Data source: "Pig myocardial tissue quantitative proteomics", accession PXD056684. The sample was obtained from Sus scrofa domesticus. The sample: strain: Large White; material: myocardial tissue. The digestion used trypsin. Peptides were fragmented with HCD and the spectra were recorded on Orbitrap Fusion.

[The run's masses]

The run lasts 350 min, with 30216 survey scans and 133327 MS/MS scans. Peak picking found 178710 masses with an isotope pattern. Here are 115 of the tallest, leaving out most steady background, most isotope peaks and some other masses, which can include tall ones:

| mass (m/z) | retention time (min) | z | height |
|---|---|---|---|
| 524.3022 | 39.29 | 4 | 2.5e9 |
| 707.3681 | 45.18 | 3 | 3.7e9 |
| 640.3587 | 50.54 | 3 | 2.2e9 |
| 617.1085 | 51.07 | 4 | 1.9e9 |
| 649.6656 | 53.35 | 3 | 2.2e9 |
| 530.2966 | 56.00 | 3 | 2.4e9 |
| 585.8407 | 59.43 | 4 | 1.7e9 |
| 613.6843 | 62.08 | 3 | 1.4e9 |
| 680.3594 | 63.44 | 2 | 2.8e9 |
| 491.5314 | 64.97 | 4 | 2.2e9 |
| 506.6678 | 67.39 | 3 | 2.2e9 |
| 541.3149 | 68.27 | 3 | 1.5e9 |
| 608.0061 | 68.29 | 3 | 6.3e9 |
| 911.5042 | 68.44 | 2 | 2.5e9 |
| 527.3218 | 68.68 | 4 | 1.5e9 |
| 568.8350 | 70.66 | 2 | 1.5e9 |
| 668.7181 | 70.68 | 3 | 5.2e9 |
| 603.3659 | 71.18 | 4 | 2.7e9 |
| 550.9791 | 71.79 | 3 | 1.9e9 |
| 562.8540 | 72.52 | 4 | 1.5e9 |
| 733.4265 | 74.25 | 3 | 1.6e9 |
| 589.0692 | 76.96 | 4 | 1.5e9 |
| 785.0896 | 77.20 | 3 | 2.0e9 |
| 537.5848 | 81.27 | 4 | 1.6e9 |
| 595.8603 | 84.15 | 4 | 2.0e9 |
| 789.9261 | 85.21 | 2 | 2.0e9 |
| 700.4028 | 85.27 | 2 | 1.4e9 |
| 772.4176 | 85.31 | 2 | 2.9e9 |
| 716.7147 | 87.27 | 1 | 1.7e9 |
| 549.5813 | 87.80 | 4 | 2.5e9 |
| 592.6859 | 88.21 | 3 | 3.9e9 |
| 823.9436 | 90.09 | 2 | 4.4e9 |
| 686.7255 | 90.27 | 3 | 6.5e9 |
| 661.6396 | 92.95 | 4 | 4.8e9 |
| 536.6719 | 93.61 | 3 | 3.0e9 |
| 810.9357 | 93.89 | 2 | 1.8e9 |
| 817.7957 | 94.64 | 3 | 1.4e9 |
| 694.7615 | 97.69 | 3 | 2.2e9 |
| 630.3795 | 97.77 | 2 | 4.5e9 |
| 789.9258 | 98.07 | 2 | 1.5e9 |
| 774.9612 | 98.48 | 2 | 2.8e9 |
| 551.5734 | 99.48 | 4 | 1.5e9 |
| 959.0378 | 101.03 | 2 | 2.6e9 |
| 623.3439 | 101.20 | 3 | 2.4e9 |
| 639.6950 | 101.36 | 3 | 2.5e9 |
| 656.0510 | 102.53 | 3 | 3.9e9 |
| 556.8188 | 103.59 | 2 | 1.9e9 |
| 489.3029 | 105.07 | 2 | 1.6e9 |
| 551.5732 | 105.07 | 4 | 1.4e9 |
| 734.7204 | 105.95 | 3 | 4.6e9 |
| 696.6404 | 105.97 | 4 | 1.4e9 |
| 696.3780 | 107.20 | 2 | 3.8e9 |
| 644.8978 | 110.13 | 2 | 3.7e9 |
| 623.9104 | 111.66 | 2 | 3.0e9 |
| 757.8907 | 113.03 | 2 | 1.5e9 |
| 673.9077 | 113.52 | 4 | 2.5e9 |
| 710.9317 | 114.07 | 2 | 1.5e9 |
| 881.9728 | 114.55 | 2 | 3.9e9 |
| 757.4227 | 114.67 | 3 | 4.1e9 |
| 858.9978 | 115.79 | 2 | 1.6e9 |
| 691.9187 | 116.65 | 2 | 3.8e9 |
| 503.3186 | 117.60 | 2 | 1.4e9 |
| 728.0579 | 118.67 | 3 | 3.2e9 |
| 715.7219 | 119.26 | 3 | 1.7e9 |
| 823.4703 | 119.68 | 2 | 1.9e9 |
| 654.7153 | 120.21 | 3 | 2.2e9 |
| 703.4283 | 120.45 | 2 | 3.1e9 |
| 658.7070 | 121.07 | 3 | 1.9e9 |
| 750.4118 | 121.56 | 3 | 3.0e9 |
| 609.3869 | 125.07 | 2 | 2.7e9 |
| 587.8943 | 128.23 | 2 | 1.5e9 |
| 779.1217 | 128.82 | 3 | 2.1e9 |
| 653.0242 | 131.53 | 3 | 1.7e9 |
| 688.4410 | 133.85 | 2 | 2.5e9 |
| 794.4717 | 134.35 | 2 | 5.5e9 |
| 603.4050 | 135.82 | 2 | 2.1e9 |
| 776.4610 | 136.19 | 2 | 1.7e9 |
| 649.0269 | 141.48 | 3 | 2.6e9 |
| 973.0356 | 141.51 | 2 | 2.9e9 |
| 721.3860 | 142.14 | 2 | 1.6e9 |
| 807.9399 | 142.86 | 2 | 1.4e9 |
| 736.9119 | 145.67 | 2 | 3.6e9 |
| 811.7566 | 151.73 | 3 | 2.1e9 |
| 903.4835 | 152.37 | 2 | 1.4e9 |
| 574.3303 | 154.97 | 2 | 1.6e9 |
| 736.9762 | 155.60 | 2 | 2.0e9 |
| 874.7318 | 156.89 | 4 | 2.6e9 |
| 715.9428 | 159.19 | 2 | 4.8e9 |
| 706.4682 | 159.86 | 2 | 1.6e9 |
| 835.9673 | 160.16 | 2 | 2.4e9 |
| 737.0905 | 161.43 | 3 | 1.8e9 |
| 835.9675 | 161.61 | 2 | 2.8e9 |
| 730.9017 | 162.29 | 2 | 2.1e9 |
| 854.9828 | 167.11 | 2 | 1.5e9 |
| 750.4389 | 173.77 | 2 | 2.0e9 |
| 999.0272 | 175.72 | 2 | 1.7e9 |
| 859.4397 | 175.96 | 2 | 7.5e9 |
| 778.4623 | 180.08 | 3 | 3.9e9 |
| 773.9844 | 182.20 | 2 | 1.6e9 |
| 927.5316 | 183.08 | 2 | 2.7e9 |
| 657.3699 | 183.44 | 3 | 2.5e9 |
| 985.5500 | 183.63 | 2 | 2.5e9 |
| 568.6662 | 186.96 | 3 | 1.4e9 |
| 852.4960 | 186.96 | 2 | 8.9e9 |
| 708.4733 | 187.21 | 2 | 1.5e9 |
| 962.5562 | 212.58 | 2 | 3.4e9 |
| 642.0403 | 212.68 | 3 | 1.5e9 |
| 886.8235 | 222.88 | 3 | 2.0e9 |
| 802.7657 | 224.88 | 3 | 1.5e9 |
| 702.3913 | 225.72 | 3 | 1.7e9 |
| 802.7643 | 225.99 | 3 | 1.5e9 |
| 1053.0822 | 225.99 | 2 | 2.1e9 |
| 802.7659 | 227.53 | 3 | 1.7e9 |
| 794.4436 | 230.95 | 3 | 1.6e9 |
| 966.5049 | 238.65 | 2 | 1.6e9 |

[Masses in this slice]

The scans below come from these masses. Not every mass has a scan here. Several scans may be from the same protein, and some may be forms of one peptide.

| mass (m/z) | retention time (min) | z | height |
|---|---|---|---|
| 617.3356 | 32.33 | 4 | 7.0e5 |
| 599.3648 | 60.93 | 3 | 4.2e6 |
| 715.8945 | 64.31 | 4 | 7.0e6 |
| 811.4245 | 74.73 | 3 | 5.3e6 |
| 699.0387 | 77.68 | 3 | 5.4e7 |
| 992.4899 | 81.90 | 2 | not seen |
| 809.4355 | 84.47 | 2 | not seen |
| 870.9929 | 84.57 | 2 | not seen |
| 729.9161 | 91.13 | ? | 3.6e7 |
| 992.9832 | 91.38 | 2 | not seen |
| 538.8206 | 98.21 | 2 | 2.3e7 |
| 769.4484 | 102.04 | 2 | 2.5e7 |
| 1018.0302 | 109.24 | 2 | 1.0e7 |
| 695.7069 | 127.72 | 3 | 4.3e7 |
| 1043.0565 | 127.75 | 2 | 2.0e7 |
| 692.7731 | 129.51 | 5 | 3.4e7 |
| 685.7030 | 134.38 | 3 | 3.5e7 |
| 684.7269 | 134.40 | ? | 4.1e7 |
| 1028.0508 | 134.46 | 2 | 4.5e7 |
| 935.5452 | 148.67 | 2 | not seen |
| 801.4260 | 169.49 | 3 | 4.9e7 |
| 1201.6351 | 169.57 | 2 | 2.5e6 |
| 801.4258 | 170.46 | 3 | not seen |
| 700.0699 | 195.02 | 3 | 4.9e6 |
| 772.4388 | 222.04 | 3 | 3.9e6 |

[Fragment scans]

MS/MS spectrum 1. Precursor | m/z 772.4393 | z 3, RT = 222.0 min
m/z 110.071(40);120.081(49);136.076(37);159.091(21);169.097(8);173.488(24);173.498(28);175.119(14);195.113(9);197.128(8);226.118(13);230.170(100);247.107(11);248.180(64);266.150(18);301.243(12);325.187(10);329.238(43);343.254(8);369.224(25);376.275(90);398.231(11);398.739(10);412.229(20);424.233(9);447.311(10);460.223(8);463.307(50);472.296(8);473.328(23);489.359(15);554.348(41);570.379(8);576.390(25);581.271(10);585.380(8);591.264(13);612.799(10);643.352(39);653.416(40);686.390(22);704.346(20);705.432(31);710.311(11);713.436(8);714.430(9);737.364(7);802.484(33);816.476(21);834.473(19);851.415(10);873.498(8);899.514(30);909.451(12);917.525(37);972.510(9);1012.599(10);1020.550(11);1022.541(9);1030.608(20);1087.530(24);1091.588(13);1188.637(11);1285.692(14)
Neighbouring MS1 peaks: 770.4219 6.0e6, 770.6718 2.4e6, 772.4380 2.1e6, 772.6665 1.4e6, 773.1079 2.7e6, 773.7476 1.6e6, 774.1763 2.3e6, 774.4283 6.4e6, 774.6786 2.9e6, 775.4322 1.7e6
Labelled peaks: 376.275 -> y(1) +K(tmt); 463.307 -> y(2) +S; 576.390 -> y(3) +L; 705.432 -> y(4) +E; 834.473 -> y(5) +E; 1020.550 -> y(6) +W; 1091.588 -> y(7) +A; 1188.637 -> y(8) +P; 1285.692 -> y(9) +P; 643.352 -> y(9)^2; 329.238 -> b(1) +(tmt)-V; 554.348 -> b(3) +PQ; 653.416 -> b(4) +V; 816.476 -> b(5) +Y; 917.525 -> b(6) +T; 1030.608 -> b(7) +L; 899.514 -> b(6)-H2O; 1012.599 -> b(7)-H2O; 301.243 -> a(1); 169.097 -> int(PA); 195.113 -> int(PP); 226.118 -> int(PQ); 266.150 -> int(PPA); 325.187 -> int(PQV); 581.271 -> int(PPAWE); 710.311 -> int(PPAWEE); 136.076 -> immonium Y; 159.091 -> immonium W; 230.170 -> tag ion
Peptide: (tmt)-VPQVYTLPPAWEELSK(tmt)
Posterior probability: 0.99
Protein: a variant or close relative of IgG heavy chain (IGHG, L8B180)

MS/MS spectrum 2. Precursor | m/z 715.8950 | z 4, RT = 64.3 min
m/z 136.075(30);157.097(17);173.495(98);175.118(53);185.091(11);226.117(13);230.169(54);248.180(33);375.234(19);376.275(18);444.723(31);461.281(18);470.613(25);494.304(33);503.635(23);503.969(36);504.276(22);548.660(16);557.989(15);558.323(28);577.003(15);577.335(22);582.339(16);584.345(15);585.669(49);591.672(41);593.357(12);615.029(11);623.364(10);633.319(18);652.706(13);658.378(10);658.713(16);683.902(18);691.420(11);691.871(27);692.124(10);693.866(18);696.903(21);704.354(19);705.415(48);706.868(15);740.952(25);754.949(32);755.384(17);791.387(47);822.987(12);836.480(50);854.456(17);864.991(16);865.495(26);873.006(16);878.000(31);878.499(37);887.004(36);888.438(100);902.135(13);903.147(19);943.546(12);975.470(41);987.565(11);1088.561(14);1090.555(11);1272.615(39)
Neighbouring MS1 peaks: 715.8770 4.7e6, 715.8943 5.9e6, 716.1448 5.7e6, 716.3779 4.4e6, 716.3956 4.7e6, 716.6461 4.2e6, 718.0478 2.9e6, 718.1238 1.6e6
Labelled peaks: 175.118 -> y(1) +R; 375.234 -> y(3) +LS; 504.276 -> y(4) +E; 633.319 -> y(5) +E; 704.354 -> y(6) +A; 791.387 -> y(7) +S; 888.438 -> y(8) +P; 444.723 -> y(8)^2; 975.470 -> y(9) +S; 1088.561 -> y(10) +L; 705.415 -> b(9)^2; 470.613 -> b(9)^3; 754.949 -> b(10)^2 +V; 503.635 -> b(10)^3; 836.480 -> b(11)^2 +Y; 557.989 -> b(11)^3; 887.004 -> b(12)^2 +T; 591.672 -> b(12)^3; 943.546 -> b(13)^2 +L; 658.378 -> b(14)^3 +S; 584.345 -> b(7)-NH3^2; 696.903 -> b(9)-NH3^2; 878.000 -> b(12)-H2O^2; 878.499 -> b(12)-NH3^2; 157.097 -> int(PS-CO); 185.091 -> int(PS); 226.117 -> int(PQ); 136.075 -> immonium Y; 230.169 -> tag ion; 503.969 -> b(10)^3 13C; 558.323 -> b(11)^3 13C; 658.713 -> b(14)^3 13C
Peptide: (tmt)-AK(tmt)GPSREPQVYTLSPSAEELSR
Posterior probability: 0.99
Protein: IgG heavy chain (IGHG, L8B180)

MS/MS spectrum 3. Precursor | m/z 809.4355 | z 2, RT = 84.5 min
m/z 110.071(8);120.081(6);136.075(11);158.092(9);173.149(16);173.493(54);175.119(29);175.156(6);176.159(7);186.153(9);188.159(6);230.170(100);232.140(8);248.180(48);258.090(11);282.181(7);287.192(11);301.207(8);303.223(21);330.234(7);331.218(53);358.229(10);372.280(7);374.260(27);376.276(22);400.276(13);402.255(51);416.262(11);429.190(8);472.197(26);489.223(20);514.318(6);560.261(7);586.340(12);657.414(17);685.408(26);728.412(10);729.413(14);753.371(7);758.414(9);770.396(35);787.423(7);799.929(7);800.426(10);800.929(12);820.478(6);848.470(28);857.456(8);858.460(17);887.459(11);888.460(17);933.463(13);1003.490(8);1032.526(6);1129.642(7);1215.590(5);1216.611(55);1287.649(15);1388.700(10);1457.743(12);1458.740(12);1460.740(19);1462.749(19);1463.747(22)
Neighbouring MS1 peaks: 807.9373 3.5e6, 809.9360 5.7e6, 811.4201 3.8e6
Labelled peaks: 175.119 -> y(1) +R; 232.140 -> y(2) +G; 489.223 -> y(4) +PC(cam); 560.261 -> y(5) +A; 770.396 -> y(7) +PL; 933.463 -> y(8) +Y; 1032.526 -> y(9) +V; 1216.611 -> y(11) +PS; 1287.649 -> y(12) +A; 331.218 -> b(1) +(tmt)-T; 402.255 -> b(2) +A; 586.340 -> b(4) +PS; 685.408 -> b(5) +V; 848.470 -> b(6) +Y; 1129.642 -> b(9) +PLA; 158.092 -> y(1)-NH3; 472.197 -> y(4)-NH3; 753.371 -> y(7)-NH3; 303.223 -> a(1); 374.260 -> a(2); 657.414 -> a(5); 820.478 -> a(6); 800.426 -> precursor-H2O^2; 800.929 -> precursor-NH3^2; 258.090 -> int(PC(cam)); 282.181 -> int(PLA); 136.075 -> immonium Y; 230.170 -> tag ion
Peptide: (tmt)-TAPSVYPLAPC(cam)GR
Posterior probability: 0.99
Protein: IgG heavy chain (IGHG, L8B180)

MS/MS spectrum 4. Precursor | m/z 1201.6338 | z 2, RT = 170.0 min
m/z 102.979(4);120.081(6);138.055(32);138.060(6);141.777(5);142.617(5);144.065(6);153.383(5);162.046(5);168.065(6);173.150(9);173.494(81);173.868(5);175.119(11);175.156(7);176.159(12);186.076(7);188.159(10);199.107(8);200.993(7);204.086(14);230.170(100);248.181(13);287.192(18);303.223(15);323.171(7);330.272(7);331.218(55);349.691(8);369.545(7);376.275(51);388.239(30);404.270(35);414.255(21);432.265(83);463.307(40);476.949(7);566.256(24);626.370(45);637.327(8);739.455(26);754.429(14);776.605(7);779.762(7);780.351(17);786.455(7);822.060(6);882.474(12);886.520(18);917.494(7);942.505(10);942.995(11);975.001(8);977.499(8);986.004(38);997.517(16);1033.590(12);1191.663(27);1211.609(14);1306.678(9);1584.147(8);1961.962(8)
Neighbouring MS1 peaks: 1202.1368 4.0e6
Labelled peaks: 376.275 -> y(1) +K(tmt); 463.307 -> y(2) +S; 739.455 -> y(4) +LY; 886.520 -> y(5) +F; 1033.590 -> y(6) +F; 1191.663 -> y(8) +GT; 1306.678 -> y(9) +D; 986.004 -> y(15)^2; 331.218 -> b(1) +(tmt)-T; 432.265 -> b(2) +T; 626.370 -> b(4) +PP; 754.429 -> b(5) +Q; 997.517 -> b(7) +QD; 1211.609 -> b(9) +VD; 977.499 -> y(15)-NH3^2; 414.255 -> b(2)-H2O; 303.223 -> a(1); 404.270 -> a(2); 199.107 -> int(TP); 323.171 -> int(PPQ); 566.256 -> int(PPQQD); 120.081 -> immonium F; 230.170 -> tag ion
Peptide: (tmt)-TTPPQQDVDGTFFLYSK(tmt)
Posterior probability: 0.99
Protein: a variant or close relative of IgG heavy chain (IGHG, L8B180)

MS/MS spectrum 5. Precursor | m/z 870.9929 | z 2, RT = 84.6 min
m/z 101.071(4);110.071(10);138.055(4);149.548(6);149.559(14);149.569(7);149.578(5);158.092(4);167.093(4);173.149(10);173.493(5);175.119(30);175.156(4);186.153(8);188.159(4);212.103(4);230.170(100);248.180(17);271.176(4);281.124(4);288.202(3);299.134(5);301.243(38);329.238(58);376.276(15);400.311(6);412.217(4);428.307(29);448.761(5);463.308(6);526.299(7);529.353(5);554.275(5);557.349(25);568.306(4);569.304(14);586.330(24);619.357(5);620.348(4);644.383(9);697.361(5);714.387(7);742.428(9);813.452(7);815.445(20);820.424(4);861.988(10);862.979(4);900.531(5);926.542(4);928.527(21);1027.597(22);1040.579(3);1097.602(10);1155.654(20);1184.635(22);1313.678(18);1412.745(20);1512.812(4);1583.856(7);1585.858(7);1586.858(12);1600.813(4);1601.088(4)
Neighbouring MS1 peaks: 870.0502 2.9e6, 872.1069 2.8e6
Labelled peaks: 175.119 -> y(1) +R; 288.202 -> y(2) +L; 586.330 -> y(6); 714.387 -> y(7) +Q; 813.452 -> y(8) +V; 926.542 -> y(9) +L; 1040.579 -> y(11) +GG; 1097.602 -> y(12) +G; 1184.635 -> y(13) +S; 1313.678 -> y(14) +E; 1412.745 -> y(15) +V; 329.238 -> b(1) +(tmt)-V; 428.307 -> b(2) +V; 557.349 -> b(3) +E; 644.383 -> b(4) +S; 815.445 -> b(7) +GGG; 928.527 -> b(8) +L; 1027.597 -> b(9) +V; 1155.654 -> b(10) +Q; 158.092 -> y(1)-NH3; 271.176 -> y(2)-NH3; 569.304 -> y(6)-NH3; 697.361 -> y(7)-NH3; 301.243 -> a(1); 400.311 -> a(2); 529.353 -> a(3); 900.531 -> a(8); 861.988 -> precursor-H2O^2; 212.103 -> int(PGG); 299.134 -> int(PGGS); 412.217 -> int(PGGSL); 101.071 -> immonium Q; 230.170 -> tag ion
Peptide: (tmt)-VVESGGGLVQPGGSLR
Posterior probability: 0.99
Protein: a variant or close relative of IgG heavy chain (IGHG, L8B180)

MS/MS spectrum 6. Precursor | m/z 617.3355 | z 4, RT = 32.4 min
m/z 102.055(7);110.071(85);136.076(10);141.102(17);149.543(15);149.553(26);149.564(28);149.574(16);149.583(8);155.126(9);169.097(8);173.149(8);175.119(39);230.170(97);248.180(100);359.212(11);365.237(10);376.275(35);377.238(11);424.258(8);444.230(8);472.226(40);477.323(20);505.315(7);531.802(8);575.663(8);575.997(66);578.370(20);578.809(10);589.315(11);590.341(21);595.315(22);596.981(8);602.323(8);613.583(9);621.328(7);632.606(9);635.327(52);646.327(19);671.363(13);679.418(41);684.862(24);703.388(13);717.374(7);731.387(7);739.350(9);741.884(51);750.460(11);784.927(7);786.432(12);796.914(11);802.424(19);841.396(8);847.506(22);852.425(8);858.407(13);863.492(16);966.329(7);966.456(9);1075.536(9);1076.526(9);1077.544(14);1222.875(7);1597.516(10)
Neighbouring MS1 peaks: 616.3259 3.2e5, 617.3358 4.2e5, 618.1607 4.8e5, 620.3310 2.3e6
Labelled peaks: 376.275 -> y(1) +K(tmt); 477.323 -> y(2) +T; 578.370 -> y(3) +T; 679.418 -> y(4) +T; 750.460 -> y(5) +A; 847.506 -> y(6) +P; 424.258 -> y(6)^2; 635.327 -> b(6)^2; 684.862 -> b(7)^2 +V; 741.884 -> b(8)^2 +N; 590.341 -> y(9)-H2O^2; 110.071 -> immonium H; 230.170 -> tag ion
Peptide: (tmt)-K(tmt)C(cam)FTC(cam)NVNHPATTTK(tmt)
Posterior probability: 0.99
Protein: IgG heavy chain (IGHG, L8B180)

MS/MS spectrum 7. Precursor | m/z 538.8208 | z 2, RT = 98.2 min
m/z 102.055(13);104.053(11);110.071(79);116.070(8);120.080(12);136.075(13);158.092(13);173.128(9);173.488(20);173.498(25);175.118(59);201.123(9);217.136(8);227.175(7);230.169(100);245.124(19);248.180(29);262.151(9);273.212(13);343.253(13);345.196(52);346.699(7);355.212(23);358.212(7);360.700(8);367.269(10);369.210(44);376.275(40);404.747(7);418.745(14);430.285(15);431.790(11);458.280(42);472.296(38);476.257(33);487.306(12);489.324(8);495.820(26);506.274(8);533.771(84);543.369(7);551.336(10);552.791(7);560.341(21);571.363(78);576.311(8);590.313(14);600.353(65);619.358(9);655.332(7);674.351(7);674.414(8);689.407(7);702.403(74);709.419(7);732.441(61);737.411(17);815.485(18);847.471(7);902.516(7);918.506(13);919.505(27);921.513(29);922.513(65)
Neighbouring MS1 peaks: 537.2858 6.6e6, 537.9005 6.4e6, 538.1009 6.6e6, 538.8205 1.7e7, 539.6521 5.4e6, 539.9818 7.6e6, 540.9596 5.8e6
Labelled peaks: 175.118 -> y(1) +R; 262.151 -> y(2) +S; 506.274 -> y(4) +MI; 619.358 -> y(5) +L; 732.441 -> y(6) +I; 345.196 -> b(1) +(tmt)-D; 458.280 -> b(2) +I; 571.363 -> b(3) +L; 702.403 -> b(4) +M; 815.485 -> b(5) +I; 902.516 -> b(6) +S; 158.092 -> y(1)-NH3; 245.124 -> y(2)-NH3; 430.285 -> a(2); 543.369 -> a(3); 358.212 -> int(ILM); 104.053 -> immonium M; 230.169 -> tag ion
Peptide: (tmt)-DILMISR
Posterior probability: 0.99
Protein: a variant or close relative of IgG heavy chain (IGHG, L8B180)

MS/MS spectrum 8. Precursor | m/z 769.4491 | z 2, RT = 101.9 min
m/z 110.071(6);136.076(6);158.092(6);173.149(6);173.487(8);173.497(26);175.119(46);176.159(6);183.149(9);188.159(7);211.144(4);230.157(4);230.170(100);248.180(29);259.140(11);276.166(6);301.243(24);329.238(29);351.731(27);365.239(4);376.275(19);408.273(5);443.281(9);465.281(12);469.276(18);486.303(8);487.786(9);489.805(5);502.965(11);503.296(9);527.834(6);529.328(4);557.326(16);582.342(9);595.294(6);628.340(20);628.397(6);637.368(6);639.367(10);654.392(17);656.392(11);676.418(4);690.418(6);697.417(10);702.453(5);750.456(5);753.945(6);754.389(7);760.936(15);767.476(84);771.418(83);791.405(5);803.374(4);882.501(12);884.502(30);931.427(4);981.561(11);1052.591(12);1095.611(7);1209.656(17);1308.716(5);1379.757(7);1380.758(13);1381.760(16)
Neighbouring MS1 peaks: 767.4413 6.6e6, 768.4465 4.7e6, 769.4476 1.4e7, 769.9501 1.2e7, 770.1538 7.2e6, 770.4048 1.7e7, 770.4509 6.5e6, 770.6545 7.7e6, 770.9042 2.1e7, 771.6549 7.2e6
Labelled peaks: 175.119 -> y(1) +R; 276.166 -> y(2) +T; 486.303 -> y(4) +PI; 654.392 -> y(6) +PA; 767.476 -> y(7) +L; 882.501 -> y(8) +D; 1095.611 -> y(10) +NV; 1209.656 -> y(11) +N; 329.238 -> b(1) +(tmt)-V; 443.281 -> b(2) +N; 557.326 -> b(3) +N; 656.392 -> b(4) +V; 771.418 -> b(5) +D; 884.502 -> b(6) +L; 981.561 -> b(7) +P; 1052.591 -> b(8) +A; 158.092 -> y(1)-NH3; 259.140 -> y(2)-NH3; 469.276 -> y(4)-NH3; 637.368 -> y(6)-NH3; 750.456 -> y(7)-NH3; 639.367 -> b(4)-NH3; 754.389 -> b(5)-NH3; 301.243 -> a(1); 529.328 -> a(3); 628.397 -> a(4); 760.936 -> precursor-NH3^2; 183.149 -> int(LP-CO); 211.144 -> int(LP); 230.170 -> tag ion
Peptide: (tmt)-VNNVDLPAPITR
Posterior probability: 0.99
Protein: a variant or close relative of IgG heavy chain (IGHG, L8B180)

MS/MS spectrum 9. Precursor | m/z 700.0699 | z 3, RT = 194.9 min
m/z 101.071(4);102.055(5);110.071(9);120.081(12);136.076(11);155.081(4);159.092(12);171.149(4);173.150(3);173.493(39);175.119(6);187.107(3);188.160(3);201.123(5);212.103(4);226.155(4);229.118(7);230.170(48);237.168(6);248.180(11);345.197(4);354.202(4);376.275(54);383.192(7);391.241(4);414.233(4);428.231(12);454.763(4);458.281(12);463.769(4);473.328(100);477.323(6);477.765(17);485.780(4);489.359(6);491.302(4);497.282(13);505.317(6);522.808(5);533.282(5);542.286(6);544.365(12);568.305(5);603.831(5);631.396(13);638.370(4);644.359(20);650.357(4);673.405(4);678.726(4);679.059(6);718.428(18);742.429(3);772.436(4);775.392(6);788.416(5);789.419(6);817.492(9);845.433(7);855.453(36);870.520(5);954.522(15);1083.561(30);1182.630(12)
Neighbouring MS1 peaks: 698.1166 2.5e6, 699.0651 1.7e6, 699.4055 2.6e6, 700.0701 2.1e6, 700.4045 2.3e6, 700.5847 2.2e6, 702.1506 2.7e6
Labelled peaks: 376.275 -> y(1) +K(tmt); 473.328 -> y(2) +P; 237.168 -> y(2)^2; 544.365 -> y(3) +A; 631.396 -> y(4) +S; 718.428 -> y(5) +S; 817.492 -> y(6) +V; 345.197 -> b(1) +(tmt)-D; 458.281 -> b(2) +L; 644.359 -> b(3) +W; 855.453 -> b(6) +GPG; 954.522 -> b(7) +V; 1083.561 -> b(8) +E; 1182.630 -> b(9) +V; 155.081 -> int(GP); 187.107 -> int(VS); 201.123 -> int(VE-CO); 212.103 -> int(GPG); 229.118 -> int(VE); 383.192 -> int(PGVE); 102.055 -> immonium E; 159.092 -> immonium W; 230.170 -> tag ion
Peptide: (tmt)-DLWGPGVEVVVSSAPK(tmt)
Posterior probability: 0.99
Protein: IgG heavy chain (IGHG, L8B180)

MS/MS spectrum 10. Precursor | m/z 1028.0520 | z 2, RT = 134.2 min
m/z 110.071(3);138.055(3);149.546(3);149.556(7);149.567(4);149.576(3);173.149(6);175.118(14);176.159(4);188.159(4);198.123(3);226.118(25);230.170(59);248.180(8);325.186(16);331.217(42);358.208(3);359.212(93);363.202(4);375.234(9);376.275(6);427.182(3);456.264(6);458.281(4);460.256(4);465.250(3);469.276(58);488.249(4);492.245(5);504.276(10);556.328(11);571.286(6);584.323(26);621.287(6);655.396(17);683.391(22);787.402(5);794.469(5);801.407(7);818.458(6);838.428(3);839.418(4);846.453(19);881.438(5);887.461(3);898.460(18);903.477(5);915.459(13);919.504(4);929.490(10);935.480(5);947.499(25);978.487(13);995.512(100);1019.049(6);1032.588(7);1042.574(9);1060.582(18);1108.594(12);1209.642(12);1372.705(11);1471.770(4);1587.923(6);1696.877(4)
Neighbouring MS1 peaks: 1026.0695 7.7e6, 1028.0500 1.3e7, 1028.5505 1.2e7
Labelled peaks: 175.118 -> y(1) +R; 375.234 -> y(3) +LS; 504.276 -> y(4) +E; 801.407 -> y(7) +PAE; 898.460 -> y(8) +P; 995.512 -> y(9) +P; 1108.594 -> y(10) +L; 1209.642 -> y(11) +T; 1372.705 -> y(12) +Y; 1471.770 -> y(13) +V; 1696.877 -> y(15) +PQ; 359.212 -> b(1) +(tmt)-E; 456.264 -> b(2) +P; 584.323 -> b(3) +Q; 683.391 -> b(4) +V; 846.453 -> b(5) +Y; 947.499 -> b(6) +T; 1060.582 -> b(7) +L; 358.208 -> y(3)-NH3; 881.438 -> y(8)-NH3; 978.487 -> y(9)-NH3; 929.490 -> b(6)-H2O; 1042.574 -> b(7)-H2O; 331.217 -> a(1); 556.328 -> a(3); 655.396 -> a(4); 818.458 -> a(5); 919.504 -> a(6); 1032.588 -> a(7); 1019.049 -> precursor-H2O^2; 198.123 -> int(PQ-CO); 226.118 -> int(PQ); 325.186 -> int(PQV); 363.202 -> int(PPPA); 427.182 -> int(PAEE); 488.249 -> int(PQVY); 492.245 -> int(QVYT); 621.287 -> int(PPPAEE); 230.170 -> tag ion
Peptide: (tmt)-EPQVYTLPPPAEELSR
Posterior probability: 0.99
Protein: a variant or close relative of IgG heavy chain (IGHG, L8B180)

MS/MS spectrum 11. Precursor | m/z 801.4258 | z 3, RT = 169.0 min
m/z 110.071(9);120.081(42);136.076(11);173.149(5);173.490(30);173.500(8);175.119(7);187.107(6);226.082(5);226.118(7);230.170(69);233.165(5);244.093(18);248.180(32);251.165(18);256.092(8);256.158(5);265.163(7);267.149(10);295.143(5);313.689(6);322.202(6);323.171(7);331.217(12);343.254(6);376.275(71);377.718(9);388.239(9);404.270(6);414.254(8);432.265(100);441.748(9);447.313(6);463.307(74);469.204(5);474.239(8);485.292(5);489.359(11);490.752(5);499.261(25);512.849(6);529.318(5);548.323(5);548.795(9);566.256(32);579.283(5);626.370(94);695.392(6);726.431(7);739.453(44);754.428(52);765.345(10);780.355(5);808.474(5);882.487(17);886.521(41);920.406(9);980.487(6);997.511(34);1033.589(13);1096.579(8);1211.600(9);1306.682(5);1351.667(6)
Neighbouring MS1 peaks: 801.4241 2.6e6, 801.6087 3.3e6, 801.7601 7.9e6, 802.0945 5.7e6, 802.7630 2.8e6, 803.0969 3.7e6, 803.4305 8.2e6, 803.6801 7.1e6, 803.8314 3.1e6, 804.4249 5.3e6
The same neutral mass as scan 4, in a different charge state. Shared peaks include scan 4's b(7), b(9), y(1), y(2), y(4), y(5), y(6) and y(9).
Labelled peaks: 376.275 -> y(1) +K(tmt); 463.307 -> y(2) +S; 313.689 -> y(3)^2 +Y; 739.453 -> y(4) +L; 886.521 -> y(5) +F; 1033.589 -> y(6) +F; 1306.682 -> y(9) +DGT; 331.217 -> b(1) +(tmt)-T; 432.265 -> b(2) +T; 529.318 -> b(3) +P; 626.370 -> b(4) +P; 754.428 -> b(5) +Q; 882.487 -> b(6) +Q; 997.511 -> b(7) +D; 1096.579 -> b(8) +V; 1211.600 -> b(9) +D; 414.254 -> b(2)-H2O; 980.487 -> b(7)-NH3; 1351.667 -> b(11)-H2O; 404.270 -> a(2); 726.431 -> a(5); 226.118 -> int(PQ); 244.093 -> int(QD); 267.149 -> int(FF-CO); 295.143 -> int(FF); 323.171 -> int(PPQ); 469.204 -> int(PQQD); 566.256 -> int(PPQQD); 120.081 -> immonium F; 136.076 -> immonium Y; 230.170 -> tag ion
Peptide: (tmt)-TTPPQQDVDGTFFLYSK(tmt)
Posterior probability: 0.99
Protein: a variant or close relative of IgG heavy chain (IGHG, L8B180)

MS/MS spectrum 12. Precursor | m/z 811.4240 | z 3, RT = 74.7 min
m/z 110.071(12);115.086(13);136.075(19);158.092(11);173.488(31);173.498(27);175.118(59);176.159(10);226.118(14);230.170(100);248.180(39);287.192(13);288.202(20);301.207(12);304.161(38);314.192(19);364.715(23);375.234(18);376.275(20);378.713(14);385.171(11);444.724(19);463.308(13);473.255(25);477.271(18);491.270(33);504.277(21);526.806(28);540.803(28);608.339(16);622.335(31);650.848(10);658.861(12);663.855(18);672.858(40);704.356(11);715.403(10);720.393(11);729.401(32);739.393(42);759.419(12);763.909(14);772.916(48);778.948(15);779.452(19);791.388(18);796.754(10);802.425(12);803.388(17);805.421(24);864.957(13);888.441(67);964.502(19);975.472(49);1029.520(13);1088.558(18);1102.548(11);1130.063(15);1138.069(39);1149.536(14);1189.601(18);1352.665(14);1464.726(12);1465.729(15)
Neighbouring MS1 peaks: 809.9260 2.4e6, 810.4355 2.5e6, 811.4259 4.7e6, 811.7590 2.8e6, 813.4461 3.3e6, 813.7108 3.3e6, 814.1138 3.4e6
Relative to scan 2, this peptide measures about 428.30 Da lighter. Recurring here: scan 2's y(3), y(4), y(6), y(7), y(8), y(8)^2, y(9) and y(10). Moved by the same mass, divided by the ion's charge: that scan's b(9)^2 to 491.270 (b(7)^2 here), b(10)^2 to 540.803 (b(8)^2 here), b(11)^2 to 622.335 (b(9)^2 here), b(12)^2 to 672.858 (b(10)^2 here), b(13)^2 to 729.401 (b(11)^2 here).
Labelled peaks: 175.118 -> y(1) +R; 375.234 -> y(3) +LS; 504.277 -> y(4) +E; 704.356 -> y(6) +AE; 791.388 -> y(7) +S; 888.441 -> y(8) +P; 444.724 -> y(8)^2; 975.472 -> y(9) +S; 1088.558 -> y(10) +L; 1189.601 -> y(11) +T; 1352.665 -> y(12) +Y; 287.192 -> b(1) +(tmt)-G; 314.192 -> b(4)^2 +PSR; 378.713 -> b(5)^2 +E; 491.270 -> b(7)^2 +PQ; 540.803 -> b(8)^2 +V; 622.335 -> b(9)^2 +Y; 672.858 -> b(10)^2 +T; 729.401 -> b(11)^2 +L; 772.916 -> b(12)^2 +S; 864.957 -> b(14)^2 +PS; 1029.520 -> b(17)^2 +AEE; 158.092 -> y(1)-NH3; 739.393 -> b(5)-NH3; 964.502 -> b(7)-NH3; 663.855 -> b(10)-H2O^2; 720.393 -> b(11)-H2O^2; 763.909 -> b(12)-H2O^2; 805.421 -> precursor-H2O^3; 226.118 -> int(PQ); 385.171 -> int(PSAE); 477.271 -> int(VYTL); 136.075 -> immonium Y; 230.170 -> tag ion
Peptide: (tmt)-GPSREPQVYTLSPSAEELSR
Posterior probability: 0.99
Protein: IgG heavy chain (IGHG, L8B180)

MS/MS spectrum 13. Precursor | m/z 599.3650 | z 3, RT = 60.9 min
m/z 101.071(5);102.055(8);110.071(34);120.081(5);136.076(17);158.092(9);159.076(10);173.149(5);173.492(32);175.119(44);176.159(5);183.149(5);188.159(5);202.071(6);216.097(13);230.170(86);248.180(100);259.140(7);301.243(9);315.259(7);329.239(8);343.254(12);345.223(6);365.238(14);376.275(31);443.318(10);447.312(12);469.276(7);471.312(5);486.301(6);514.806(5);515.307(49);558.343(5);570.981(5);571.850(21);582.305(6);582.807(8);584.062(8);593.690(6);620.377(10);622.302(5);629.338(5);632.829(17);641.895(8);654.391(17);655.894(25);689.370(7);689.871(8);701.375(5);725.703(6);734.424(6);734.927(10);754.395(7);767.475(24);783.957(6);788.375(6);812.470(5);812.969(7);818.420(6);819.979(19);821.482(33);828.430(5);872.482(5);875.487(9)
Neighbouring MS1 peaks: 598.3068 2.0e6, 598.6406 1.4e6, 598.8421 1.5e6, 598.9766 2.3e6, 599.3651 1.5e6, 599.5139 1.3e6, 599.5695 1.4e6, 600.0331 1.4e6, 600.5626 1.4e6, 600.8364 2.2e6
Labelled peaks: 175.119 -> y(1) +R; 486.301 -> y(4) +PIT; 654.391 -> y(6) +PA; 767.475 -> y(7) +L; 734.424 -> y(11)^2; 329.239 -> b(1) +(tmt)-V; 515.307 -> b(5)^2; 571.850 -> b(6)^2 +L; 620.377 -> b(7)^2 +P; 655.894 -> b(8)^2 +A; 158.092 -> y(1)-NH3; 259.140 -> y(2)-NH3; 469.276 -> y(4)-NH3; 301.243 -> a(1); 593.690 -> precursor-NH3^3; 701.375 -> int(NNK(tmt)D); 230.170 -> tag ion; 734.927 -> y(11)^2 13C
Peptide: (tmt)-VNNK(tmt)DLPAPITR
Posterior probability: 0.99
Protein: IgG heavy chain (IGHG, L8B180)

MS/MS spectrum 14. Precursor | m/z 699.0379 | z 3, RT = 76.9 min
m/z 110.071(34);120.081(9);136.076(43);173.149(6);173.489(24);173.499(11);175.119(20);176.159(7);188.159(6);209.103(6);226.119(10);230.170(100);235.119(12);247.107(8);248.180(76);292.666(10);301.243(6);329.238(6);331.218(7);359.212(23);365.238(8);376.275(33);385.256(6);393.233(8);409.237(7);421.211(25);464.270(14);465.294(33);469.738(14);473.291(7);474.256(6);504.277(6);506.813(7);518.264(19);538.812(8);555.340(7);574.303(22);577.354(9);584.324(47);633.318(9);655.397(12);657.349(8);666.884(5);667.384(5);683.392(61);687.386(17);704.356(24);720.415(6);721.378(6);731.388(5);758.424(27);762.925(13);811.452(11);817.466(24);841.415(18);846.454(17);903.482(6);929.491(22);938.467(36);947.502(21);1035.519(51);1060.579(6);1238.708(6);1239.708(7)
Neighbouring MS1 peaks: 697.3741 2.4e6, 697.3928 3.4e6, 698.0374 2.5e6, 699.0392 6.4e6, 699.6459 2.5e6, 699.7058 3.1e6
Labelled peaks: 175.119 -> y(1) +R; 504.277 -> y(4) +ELS; 633.318 -> y(5) +E; 704.356 -> y(6) +A; 841.415 -> y(7) +H; 421.211 -> y(7)^2; 938.467 -> y(8) +P; 469.738 -> y(8)^2; 1035.519 -> y(9) +P; 518.264 -> y(9)^2; 359.212 -> b(1) +(tmt)-E; 584.324 -> b(3) +PQ; 683.392 -> b(4) +V; 846.454 -> b(5) +Y; 947.502 -> b(6) +T; 1060.579 -> b(7) +L; 929.491 -> b(6)-H2O; 331.218 -> a(1); 655.397 -> a(4); 209.103 -> int(HA); 226.119 -> int(PQ); 235.119 -> int(PH); 110.071 -> immonium H; 136.076 -> immonium Y; 230.170 -> tag ion
Peptide: (tmt)-EPQVYTLPPHAEELSR
Posterior probability: 0.99
Protein: a variant or close relative of IgG heavy chain (IGHG, L8B180)

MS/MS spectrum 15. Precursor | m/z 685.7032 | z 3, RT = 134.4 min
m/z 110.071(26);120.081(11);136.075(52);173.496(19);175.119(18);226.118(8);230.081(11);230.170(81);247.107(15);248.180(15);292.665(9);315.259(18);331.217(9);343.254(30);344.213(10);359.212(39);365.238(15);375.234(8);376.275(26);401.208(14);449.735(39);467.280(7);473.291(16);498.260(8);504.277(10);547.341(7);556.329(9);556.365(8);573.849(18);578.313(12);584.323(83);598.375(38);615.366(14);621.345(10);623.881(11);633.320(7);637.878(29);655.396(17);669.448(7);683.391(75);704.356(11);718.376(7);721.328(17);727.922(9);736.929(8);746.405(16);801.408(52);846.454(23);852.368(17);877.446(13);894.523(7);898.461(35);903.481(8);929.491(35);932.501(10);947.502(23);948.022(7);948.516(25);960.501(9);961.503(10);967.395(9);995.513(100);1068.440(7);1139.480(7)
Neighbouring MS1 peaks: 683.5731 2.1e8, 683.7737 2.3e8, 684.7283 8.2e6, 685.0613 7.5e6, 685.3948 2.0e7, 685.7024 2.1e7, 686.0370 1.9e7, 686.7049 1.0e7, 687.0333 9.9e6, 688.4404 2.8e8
The same neutral mass as scan 10, in a different charge state and at about the same time. The peaks in common include that scan's b(5), b(6), y(1), y(3), y(4), y(7), y(8) and y(9).
Labelled peaks: 175.119 -> y(1) +R; 375.234 -> y(3) +LS; 504.277 -> y(4) +E; 633.320 -> y(5) +E; 704.356 -> y(6) +A; 801.408 -> y(7) +P; 401.208 -> y(7)^2; 898.461 -> y(8) +P; 449.735 -> y(8)^2; 995.513 -> y(9) +P; 498.260 -> y(9)^2; 359.212 -> b(1) +(tmt)-E; 584.323 -> b(3) +PQ; 683.391 -> b(4) +V; 846.454 -> b(5) +Y; 947.502 -> b(6) +T; 929.491 -> b(6)-H2O; 331.217 -> a(1); 556.329 -> a(3); 655.396 -> a(4); 226.118 -> int(PQ); 136.075 -> immonium Y; 230.170 -> tag ion
Peptide: (tmt)-EPQVYTLPPPAEELSR
Posterior probability: 0.99
Protein: a variant or close relative of IgG heavy chain (IGHG, L8B180)

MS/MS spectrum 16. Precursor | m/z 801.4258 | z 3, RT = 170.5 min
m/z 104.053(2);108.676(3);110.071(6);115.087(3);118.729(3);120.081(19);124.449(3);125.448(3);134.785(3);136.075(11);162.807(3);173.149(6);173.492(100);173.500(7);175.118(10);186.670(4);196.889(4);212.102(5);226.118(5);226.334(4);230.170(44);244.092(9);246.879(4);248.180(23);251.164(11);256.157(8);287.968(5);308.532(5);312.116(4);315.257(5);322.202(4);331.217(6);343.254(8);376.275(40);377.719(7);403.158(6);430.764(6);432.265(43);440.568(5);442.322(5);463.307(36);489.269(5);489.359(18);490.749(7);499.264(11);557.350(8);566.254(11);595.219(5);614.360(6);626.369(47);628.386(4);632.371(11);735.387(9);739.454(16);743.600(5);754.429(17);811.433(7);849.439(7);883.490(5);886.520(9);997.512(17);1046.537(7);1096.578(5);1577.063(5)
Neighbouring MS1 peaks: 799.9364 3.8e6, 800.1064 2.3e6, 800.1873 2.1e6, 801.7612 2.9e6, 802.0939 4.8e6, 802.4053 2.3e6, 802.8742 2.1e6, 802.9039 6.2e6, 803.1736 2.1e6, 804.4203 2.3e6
Same precursor as scan 11. Shared peaks include scan 11's b(4), b(5), b(7), b(8), y(1), y(2), y(4) and y(5).
Labelled peaks: 376.275 -> y(1) +K(tmt); 463.307 -> y(2) +S; 739.454 -> y(4) +LY; 886.520 -> y(5) +F; 331.217 -> b(1) +(tmt)-T; 432.265 -> b(2) +T; 626.369 -> b(4) +PP; 754.429 -> b(5) +Q; 997.512 -> b(7) +QD; 1096.578 -> b(8) +V; 566.254 -> int(PPQQD); 120.081 -> immonium F; 136.075 -> immonium Y; 230.170 -> tag ion
Peptide: (tmt)-TTPPQQDVDGTFFLYSK(tmt)
Posterior probability: 0.99
Protein: a variant or close relative of IgG heavy chain (IGHG, L8B180)

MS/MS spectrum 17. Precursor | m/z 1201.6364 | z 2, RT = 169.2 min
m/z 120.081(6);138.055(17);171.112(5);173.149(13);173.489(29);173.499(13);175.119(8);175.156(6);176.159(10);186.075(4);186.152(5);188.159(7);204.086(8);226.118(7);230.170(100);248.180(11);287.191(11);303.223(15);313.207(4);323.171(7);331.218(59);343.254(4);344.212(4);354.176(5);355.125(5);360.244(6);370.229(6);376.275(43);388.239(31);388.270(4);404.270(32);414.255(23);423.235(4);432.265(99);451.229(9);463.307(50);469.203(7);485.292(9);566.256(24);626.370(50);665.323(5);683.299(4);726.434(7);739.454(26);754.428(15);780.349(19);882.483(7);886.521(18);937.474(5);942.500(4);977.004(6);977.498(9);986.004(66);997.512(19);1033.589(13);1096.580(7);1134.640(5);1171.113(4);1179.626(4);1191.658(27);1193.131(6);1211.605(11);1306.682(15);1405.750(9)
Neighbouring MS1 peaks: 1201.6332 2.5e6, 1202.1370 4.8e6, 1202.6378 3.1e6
Same neutral mass as scan 11, in a different charge state and at about the same time. Recurring here: that scan's b(8), b(9), y(1), y(2), y(4), y(5), y(6) and y(9).
Labelled peaks: 376.275 -> y(1) +K(tmt); 463.307 -> y(2) +S; 739.454 -> y(4) +LY; 886.521 -> y(5) +F; 1033.589 -> y(6) +F; 1134.640 -> y(7) +T; 1191.658 -> y(8) +G; 1306.682 -> y(9) +D; 1405.750 -> y(10) +V; 937.474 -> y(14)^2; 986.004 -> y(15)^2 +P; 331.218 -> b(1) +(tmt)-T; 432.265 -> b(2) +T; 626.370 -> b(4) +PP; 754.428 -> b(5) +Q; 882.483 -> b(6) +Q; 997.512 -> b(7) +D; 1096.580 -> b(8) +V; 1211.605 -> b(9) +D; 977.004 -> y(15)-H2O^2; 977.498 -> y(15)-NH3^2; 414.255 -> b(2)-H2O; 303.223 -> a(1); 404.270 -> a(2); 726.434 -> a(5); 1193.131 -> precursor-NH3^2; 226.118 -> int(PQ); 323.171 -> int(PPQ); 354.176 -> int(PQQ); 451.229 -> int(PPQQ); 469.203 -> int(PQQD); 566.256 -> int(PPQQD); 665.323 -> int(PPQQDV); 683.299 -> int(PQQDVD); 120.081 -> immonium F; 230.170 -> tag ion
Peptide: (tmt)-TTPPQQDVDGTFFLYSK(tmt)
Posterior probability: 0.99
Protein: a variant or close relative of IgG heavy chain (IGHG, L8B180)

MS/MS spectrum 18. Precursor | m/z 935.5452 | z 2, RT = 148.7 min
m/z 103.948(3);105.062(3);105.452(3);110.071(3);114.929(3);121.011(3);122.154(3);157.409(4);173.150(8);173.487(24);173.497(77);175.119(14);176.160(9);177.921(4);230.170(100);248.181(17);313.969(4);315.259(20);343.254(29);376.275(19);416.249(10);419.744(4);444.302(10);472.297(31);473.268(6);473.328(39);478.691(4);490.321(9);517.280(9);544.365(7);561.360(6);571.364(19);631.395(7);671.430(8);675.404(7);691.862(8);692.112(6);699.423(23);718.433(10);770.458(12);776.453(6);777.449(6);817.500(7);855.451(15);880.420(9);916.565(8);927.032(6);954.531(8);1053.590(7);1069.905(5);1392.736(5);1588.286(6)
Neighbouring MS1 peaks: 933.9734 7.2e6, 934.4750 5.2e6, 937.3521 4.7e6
Against scan 9, the neutral mass is about 228.11 Da lighter. The peaks in common include that scan's y(1), y(2), y(3), y(4), y(5) and y(6). Shifted by that mass: scan 9's b(3) to 416.249 (b(1) here), b(8) to 855.451 (b(6) here), b(9) to 954.531 (b(7) here).
Labelled peaks: 376.275 -> y(1) +K(tmt); 473.328 -> y(2) +P; 544.365 -> y(3) +A; 631.395 -> y(4) +S; 718.433 -> y(5) +S; 817.500 -> y(6) +V; 916.565 -> y(7) +V; 699.423 -> y(12)^2; 416.249 -> b(1) +(tmt)-W; 473.268 -> b(2) +G; 855.451 -> b(6); 954.531 -> b(7) +V; 1053.590 -> b(8) +V; 927.032 -> precursor-NH3^2; 230.170 -> tag ion
Peptide: (tmt)-WGPGVEVVVSSAPK(tmt)
Posterior probability: 0.99
Protein: IgG heavy chain (IGHG, L8B180)

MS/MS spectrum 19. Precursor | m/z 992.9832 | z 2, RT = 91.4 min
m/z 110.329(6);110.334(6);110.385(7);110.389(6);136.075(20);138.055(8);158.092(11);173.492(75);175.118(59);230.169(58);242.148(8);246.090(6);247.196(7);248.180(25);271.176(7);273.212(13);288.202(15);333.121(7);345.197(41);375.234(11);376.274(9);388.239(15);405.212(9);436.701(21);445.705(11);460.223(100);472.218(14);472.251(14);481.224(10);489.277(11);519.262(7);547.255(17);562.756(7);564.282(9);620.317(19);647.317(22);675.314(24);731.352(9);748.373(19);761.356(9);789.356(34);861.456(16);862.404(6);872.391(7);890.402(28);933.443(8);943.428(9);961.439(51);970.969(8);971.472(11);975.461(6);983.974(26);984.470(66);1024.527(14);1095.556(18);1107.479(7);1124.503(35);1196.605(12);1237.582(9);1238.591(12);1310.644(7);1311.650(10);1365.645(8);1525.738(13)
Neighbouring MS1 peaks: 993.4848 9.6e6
Labelled peaks: 175.118 -> y(1) +R; 288.202 -> y(2) +L; 375.234 -> y(3) +S; 489.277 -> y(4) +N; 620.317 -> y(5) +M; 748.373 -> y(6) +Q; 861.456 -> y(7) +L; 1024.527 -> y(8) +Y; 1095.556 -> y(9) +A; 1196.605 -> y(10) +T; 1310.644 -> y(11) +N; 1525.738 -> y(13) +SQ; 345.197 -> b(1) +(tmt)-D; 460.223 -> b(2) +D; 547.255 -> b(3) +S; 675.314 -> b(4) +Q; 789.356 -> b(5) +N; 890.402 -> b(6) +T; 961.439 -> b(7) +A; 1124.503 -> b(8) +Y; 1237.582 -> b(9) +L; 1365.645 -> b(10) +Q; 158.092 -> y(1)-NH3; 271.176 -> y(2)-NH3; 472.251 -> y(4)-NH3; 731.352 -> y(6)-NH3; 647.317 -> y(11)-NH3^2; 872.391 -> b(6)-H2O; 943.428 -> b(7)-H2O; 1107.479 -> b(8)-NH3; 519.262 -> a(3); 761.356 -> a(5); 862.404 -> a(6); 933.443 -> a(7); 983.974 -> precursor-H2O^2; 984.470 -> precursor-NH3^2; 242.148 -> int(LQ); 246.090 -> int(MN); 333.121 -> int(MNS); 405.212 -> int(YLQ); 136.075 -> immonium Y; 230.169 -> tag ion; 1238.591 -> b(9) 13C; 1311.650 -> y(11) 13C
Peptide: (tmt)-DDSQNTAYLQMNSLR
Posterior probability: 0.99
Protein: a variant or close relative of IgG heavy chain (IGHG, L8B180)

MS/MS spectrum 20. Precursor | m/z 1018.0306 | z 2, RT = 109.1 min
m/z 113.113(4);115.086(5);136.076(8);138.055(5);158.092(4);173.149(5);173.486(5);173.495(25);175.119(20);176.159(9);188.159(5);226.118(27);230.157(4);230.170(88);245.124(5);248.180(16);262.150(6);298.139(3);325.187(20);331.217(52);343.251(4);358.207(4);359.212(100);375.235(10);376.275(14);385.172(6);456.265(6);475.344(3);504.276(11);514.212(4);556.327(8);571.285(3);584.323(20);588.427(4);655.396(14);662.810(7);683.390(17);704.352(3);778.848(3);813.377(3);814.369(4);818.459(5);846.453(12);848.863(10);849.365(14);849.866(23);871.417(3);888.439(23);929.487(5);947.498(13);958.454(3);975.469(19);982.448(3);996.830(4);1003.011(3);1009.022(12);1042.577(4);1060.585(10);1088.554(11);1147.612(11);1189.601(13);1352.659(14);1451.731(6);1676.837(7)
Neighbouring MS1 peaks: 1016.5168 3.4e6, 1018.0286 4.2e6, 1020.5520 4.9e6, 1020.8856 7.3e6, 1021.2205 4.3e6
Relative to scan 12, the neutral mass is about 397.20 Da lighter. Recurring here: scan 12's y(3), y(4), y(6), y(8), y(9), y(10), y(11) and y(12).
Labelled peaks: 175.119 -> y(1) +R; 262.150 -> y(2) +S; 375.235 -> y(3) +L; 504.276 -> y(4) +E; 704.352 -> y(6) +AE; 888.439 -> y(8) +PS; 975.469 -> y(9) +S; 1088.554 -> y(10) +L; 1189.601 -> y(11) +T; 1352.659 -> y(12) +Y; 1451.731 -> y(13) +V; 1676.837 -> y(15) +PQ; 359.212 -> b(1) +(tmt)-E; 456.265 -> b(2) +P; 584.323 -> b(3) +Q; 683.390 -> b(4) +V; 846.453 -> b(5) +Y; 947.498 -> b(6) +T; 1060.585 -> b(7) +L; 1147.612 -> b(8) +S; 158.092 -> y(1)-NH3; 245.124 -> y(2)-NH3; 358.207 -> y(3)-NH3; 871.417 -> y(8)-NH3; 958.454 -> y(9)-NH3; 929.487 -> b(6)-H2O; 1042.577 -> b(7)-H2O; 331.217 -> a(1); 556.327 -> a(3); 655.396 -> a(4); 818.459 -> a(5); 1009.022 -> precursor-H2O^2; 226.118 -> int(PQ); 325.187 -> int(PQV); 385.172 -> int(PSAE); 514.212 -> int(PSAEE); 136.076 -> immonium Y; 230.170 -> tag ion
Peptide: (tmt)-EPQVYTLSPSAEELSR
Posterior probability: 0.99
Protein: IgG heavy chain (IGHG, L8B180)

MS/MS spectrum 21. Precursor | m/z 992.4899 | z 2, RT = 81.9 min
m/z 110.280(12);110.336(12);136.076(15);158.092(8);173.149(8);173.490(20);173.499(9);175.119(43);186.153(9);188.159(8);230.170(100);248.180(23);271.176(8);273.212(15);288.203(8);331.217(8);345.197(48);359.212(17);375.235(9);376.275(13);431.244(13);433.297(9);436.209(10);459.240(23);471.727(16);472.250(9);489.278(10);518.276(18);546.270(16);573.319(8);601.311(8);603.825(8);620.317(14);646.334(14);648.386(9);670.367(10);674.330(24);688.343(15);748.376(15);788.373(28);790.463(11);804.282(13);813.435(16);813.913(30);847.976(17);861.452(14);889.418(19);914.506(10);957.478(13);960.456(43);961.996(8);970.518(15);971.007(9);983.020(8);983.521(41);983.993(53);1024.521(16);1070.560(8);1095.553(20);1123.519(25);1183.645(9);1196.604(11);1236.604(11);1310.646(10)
Labelled peaks: 175.119 -> y(1) +R; 288.203 -> y(2) +L; 375.235 -> y(3) +S; 489.278 -> y(4) +N; 620.317 -> y(5) +M; 748.376 -> y(6) +Q; 861.452 -> y(7) +L; 1024.521 -> y(8) +Y; 1095.553 -> y(9) +A; 1196.604 -> y(10) +T; 1310.646 -> y(11) +N; 345.197 -> b(1) +(tmt)-D; 459.240 -> b(2) +N; 546.270 -> b(3) +S; 674.330 -> b(4) +Q; 788.373 -> b(5) +N; 889.418 -> b(6) +T; 960.456 -> b(7) +A; 1123.519 -> b(8) +Y; 1236.604 -> b(9) +L; 158.092 -> y(1)-NH3; 271.176 -> y(2)-NH3; 472.250 -> y(4)-NH3; 431.244 -> a(2); 518.276 -> a(3); 646.334 -> a(4); 136.076 -> immonium Y; 230.170 -> tag ion
Peptide: (tmt)-DNSQNTAYLQMNSLR
Posterior probability: 0.99
Protein: a variant or close relative of IgG heavy chain (IGHG, L8B180)

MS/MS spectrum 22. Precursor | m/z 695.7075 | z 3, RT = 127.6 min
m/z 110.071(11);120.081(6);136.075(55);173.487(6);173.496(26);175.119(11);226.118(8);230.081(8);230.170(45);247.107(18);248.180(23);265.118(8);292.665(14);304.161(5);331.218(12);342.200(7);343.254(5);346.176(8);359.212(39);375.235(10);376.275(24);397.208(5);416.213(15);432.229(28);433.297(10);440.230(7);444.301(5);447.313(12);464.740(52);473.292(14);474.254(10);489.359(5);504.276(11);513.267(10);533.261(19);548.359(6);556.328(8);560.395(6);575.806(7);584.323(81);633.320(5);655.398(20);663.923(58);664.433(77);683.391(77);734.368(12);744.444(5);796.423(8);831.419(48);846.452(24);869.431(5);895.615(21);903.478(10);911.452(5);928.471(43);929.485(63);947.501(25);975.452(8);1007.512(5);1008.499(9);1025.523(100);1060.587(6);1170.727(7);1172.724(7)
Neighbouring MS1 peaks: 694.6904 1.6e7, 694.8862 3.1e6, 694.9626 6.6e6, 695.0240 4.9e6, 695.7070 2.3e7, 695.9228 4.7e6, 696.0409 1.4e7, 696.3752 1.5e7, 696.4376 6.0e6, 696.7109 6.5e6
Labelled peaks: 175.119 -> y(1) +R; 375.235 -> y(3) +LS; 504.276 -> y(4) +E; 633.320 -> y(5) +E; 734.368 -> y(6) +T; 831.419 -> y(7) +P; 416.213 -> y(7)^2; 928.471 -> y(8) +P; 464.740 -> y(8)^2; 1025.523 -> y(9) +P; 513.267 -> y(9)^2; 359.212 -> b(1) +(tmt)-E; 584.323 -> b(3) +PQ; 683.391 -> b(4) +V; 846.452 -> b(5) +Y; 947.501 -> b(6) +T; 1060.587 -> b(7) +L; 911.452 -> y(8)-NH3; 1007.512 -> y(9)-H2O; 1008.499 -> y(9)-NH3; 929.485 -> b(6)-H2O; 331.218 -> a(1); 556.328 -> a(3); 655.398 -> a(4); 226.118 -> int(PQ); 247.107 -> int(YT-H2O); 265.118 -> int(YT); 136.075 -> immonium Y; 230.170 -> tag ion
Peptide: (tmt)-EPQVYTLPPPTEELSR
Posterior probability: 0.99
Protein: a variant or close relative of IgG heavy chain (IGHG, L8B180)

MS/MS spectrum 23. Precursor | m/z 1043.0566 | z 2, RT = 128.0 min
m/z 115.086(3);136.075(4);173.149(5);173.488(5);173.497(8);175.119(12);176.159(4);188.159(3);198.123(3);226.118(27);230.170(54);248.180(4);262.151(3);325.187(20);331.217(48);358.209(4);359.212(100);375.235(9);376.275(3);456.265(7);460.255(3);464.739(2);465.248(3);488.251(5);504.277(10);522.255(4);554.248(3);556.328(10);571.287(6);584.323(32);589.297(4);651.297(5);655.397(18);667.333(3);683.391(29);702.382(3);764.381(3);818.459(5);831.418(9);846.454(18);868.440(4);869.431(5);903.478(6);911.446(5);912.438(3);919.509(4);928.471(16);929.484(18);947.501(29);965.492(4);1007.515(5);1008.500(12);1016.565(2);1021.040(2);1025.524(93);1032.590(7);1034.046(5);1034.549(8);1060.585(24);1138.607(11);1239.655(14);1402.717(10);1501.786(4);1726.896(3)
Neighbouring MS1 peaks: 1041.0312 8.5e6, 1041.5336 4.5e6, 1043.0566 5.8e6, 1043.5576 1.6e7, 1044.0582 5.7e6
Same neutral mass as scan 22, at another charge and at about the same time. Recurring here: scan 22's b(7), y(1), y(3), y(4), y(7), y(8), y(8)^2 and y(9).
Labelled peaks: 175.119 -> y(1) +R; 262.151 -> y(2) +S; 375.235 -> y(3) +L; 504.277 -> y(4) +E; 831.418 -> y(7) +PTE; 928.471 -> y(8) +P; 464.739 -> y(8)^2; 1025.524 -> y(9) +P; 1138.607 -> y(10) +L; 1239.655 -> y(11) +T; 1402.717 -> y(12) +Y; 1501.786 -> y(13) +V; 1726.896 -> y(15) +PQ; 359.212 -> b(1) +(tmt)-E; 456.265 -> b(2) +P; 584.323 -> b(3) +Q; 683.391 -> b(4) +V; 846.454 -> b(5) +Y; 947.501 -> b(6) +T; 1060.585 -> b(7) +L; 358.209 -> y(3)-NH3; 911.446 -> y(8)-NH3; 1007.515 -> y(9)-H2O; 1008.500 -> y(9)-NH3; 929.484 -> b(6)-H2O; 331.217 -> a(1); 556.328 -> a(3); 655.397 -> a(4); 818.459 -> a(5); 919.509 -> a(6); 1032.590 -> a(7); 1034.046 -> precursor-H2O^2; 1034.549 -> precursor-NH3^2; 198.123 -> int(PQ-CO); 226.118 -> int(PQ); 325.187 -> int(PQV); 488.251 -> int(PQVY); 522.255 -> int(PPPTE); 554.248 -> int(PPTEE); 589.297 -> int(PQVYT); 651.297 -> int(PPPTEE); 667.333 -> int(PPTEEL); 702.382 -> int(PQVYTL); 136.075 -> immonium Y; 230.170 -> tag ion
Peptide: (tmt)-EPQVYTLPPPTEELSR
Posterior probability: 0.99
Protein: a variant or close relative of IgG heavy chain (IGHG, L8B180)

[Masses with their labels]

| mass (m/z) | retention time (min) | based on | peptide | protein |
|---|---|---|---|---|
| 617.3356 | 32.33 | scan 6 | (tmt)-K(tmt)C(cam)FTC(cam)NVNHPATTTK(tmt) | IGHG |
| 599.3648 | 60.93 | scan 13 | (tmt)-VNNK(tmt)DLPAPITR | IGHG |
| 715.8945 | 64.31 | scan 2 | (tmt)-AK(tmt)GPSREPQVYTLSPSAEELSR | IGHG |
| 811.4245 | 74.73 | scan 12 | (tmt)-GPSREPQVYTLSPSAEELSR | IGHG |
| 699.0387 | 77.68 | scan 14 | (tmt)-EPQVYTLPPHAEELSR | a variant or close relative of IGHG |
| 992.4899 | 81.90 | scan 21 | (tmt)-DNSQNTAYLQMNSLR | a variant or close relative of IGHG |
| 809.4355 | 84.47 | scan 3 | (tmt)-TAPSVYPLAPC(cam)GR | IGHG |
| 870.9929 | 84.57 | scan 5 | (tmt)-VVESGGGLVQPGGSLR | a variant or close relative of IGHG |
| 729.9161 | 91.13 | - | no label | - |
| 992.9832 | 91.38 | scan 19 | (tmt)-DDSQNTAYLQMNSLR | a variant or close relative of IGHG |
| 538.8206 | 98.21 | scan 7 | (tmt)-DILMISR | a variant or close relative of IGHG |
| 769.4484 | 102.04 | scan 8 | (tmt)-VNNVDLPAPITR | a variant or close relative of IGHG |
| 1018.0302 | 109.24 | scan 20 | (tmt)-EPQVYTLSPSAEELSR | IGHG |
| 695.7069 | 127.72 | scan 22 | (tmt)-EPQVYTLPPPTEELSR | a variant or close relative of IGHG |
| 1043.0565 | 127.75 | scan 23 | (tmt)-EPQVYTLPPPTEELSR | a variant or close relative of IGHG |
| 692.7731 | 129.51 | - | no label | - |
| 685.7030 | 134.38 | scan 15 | (tmt)-EPQVYTLPPPAEELSR | a variant or close relative of IGHG |
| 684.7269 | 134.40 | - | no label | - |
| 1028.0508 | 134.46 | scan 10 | (tmt)-EPQVYTLPPPAEELSR | a variant or close relative of IGHG |
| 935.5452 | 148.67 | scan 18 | (tmt)-WGPGVEVVVSSAPK(tmt) | IGHG |
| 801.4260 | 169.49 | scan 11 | (tmt)-TTPPQQDVDGTFFLYSK(tmt) | a variant or close relative of IGHG |
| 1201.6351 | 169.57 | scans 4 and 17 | (tmt)-TTPPQQDVDGTFFLYSK(tmt) | a variant or close relative of IGHG |
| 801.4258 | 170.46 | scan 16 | (tmt)-TTPPQQDVDGTFFLYSK(tmt) | a variant or close relative of IGHG |
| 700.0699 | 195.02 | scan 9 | (tmt)-DLWGPGVEVVVSSAPK(tmt) | IGHG |
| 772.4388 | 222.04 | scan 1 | (tmt)-VPQVYTLPPAWEELSK(tmt) | a variant or close relative of IGHG |

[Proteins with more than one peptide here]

- Scans 1, 2, 3, 4, 5, 6, 7, 8, 9, 10, 11, 12, 13, 14, 15, 16, 17, 18, 19, 20, 21, 22 and 23: 18 peptides of IgG heavy chain (IGHG, L8B180) or of its close relatives.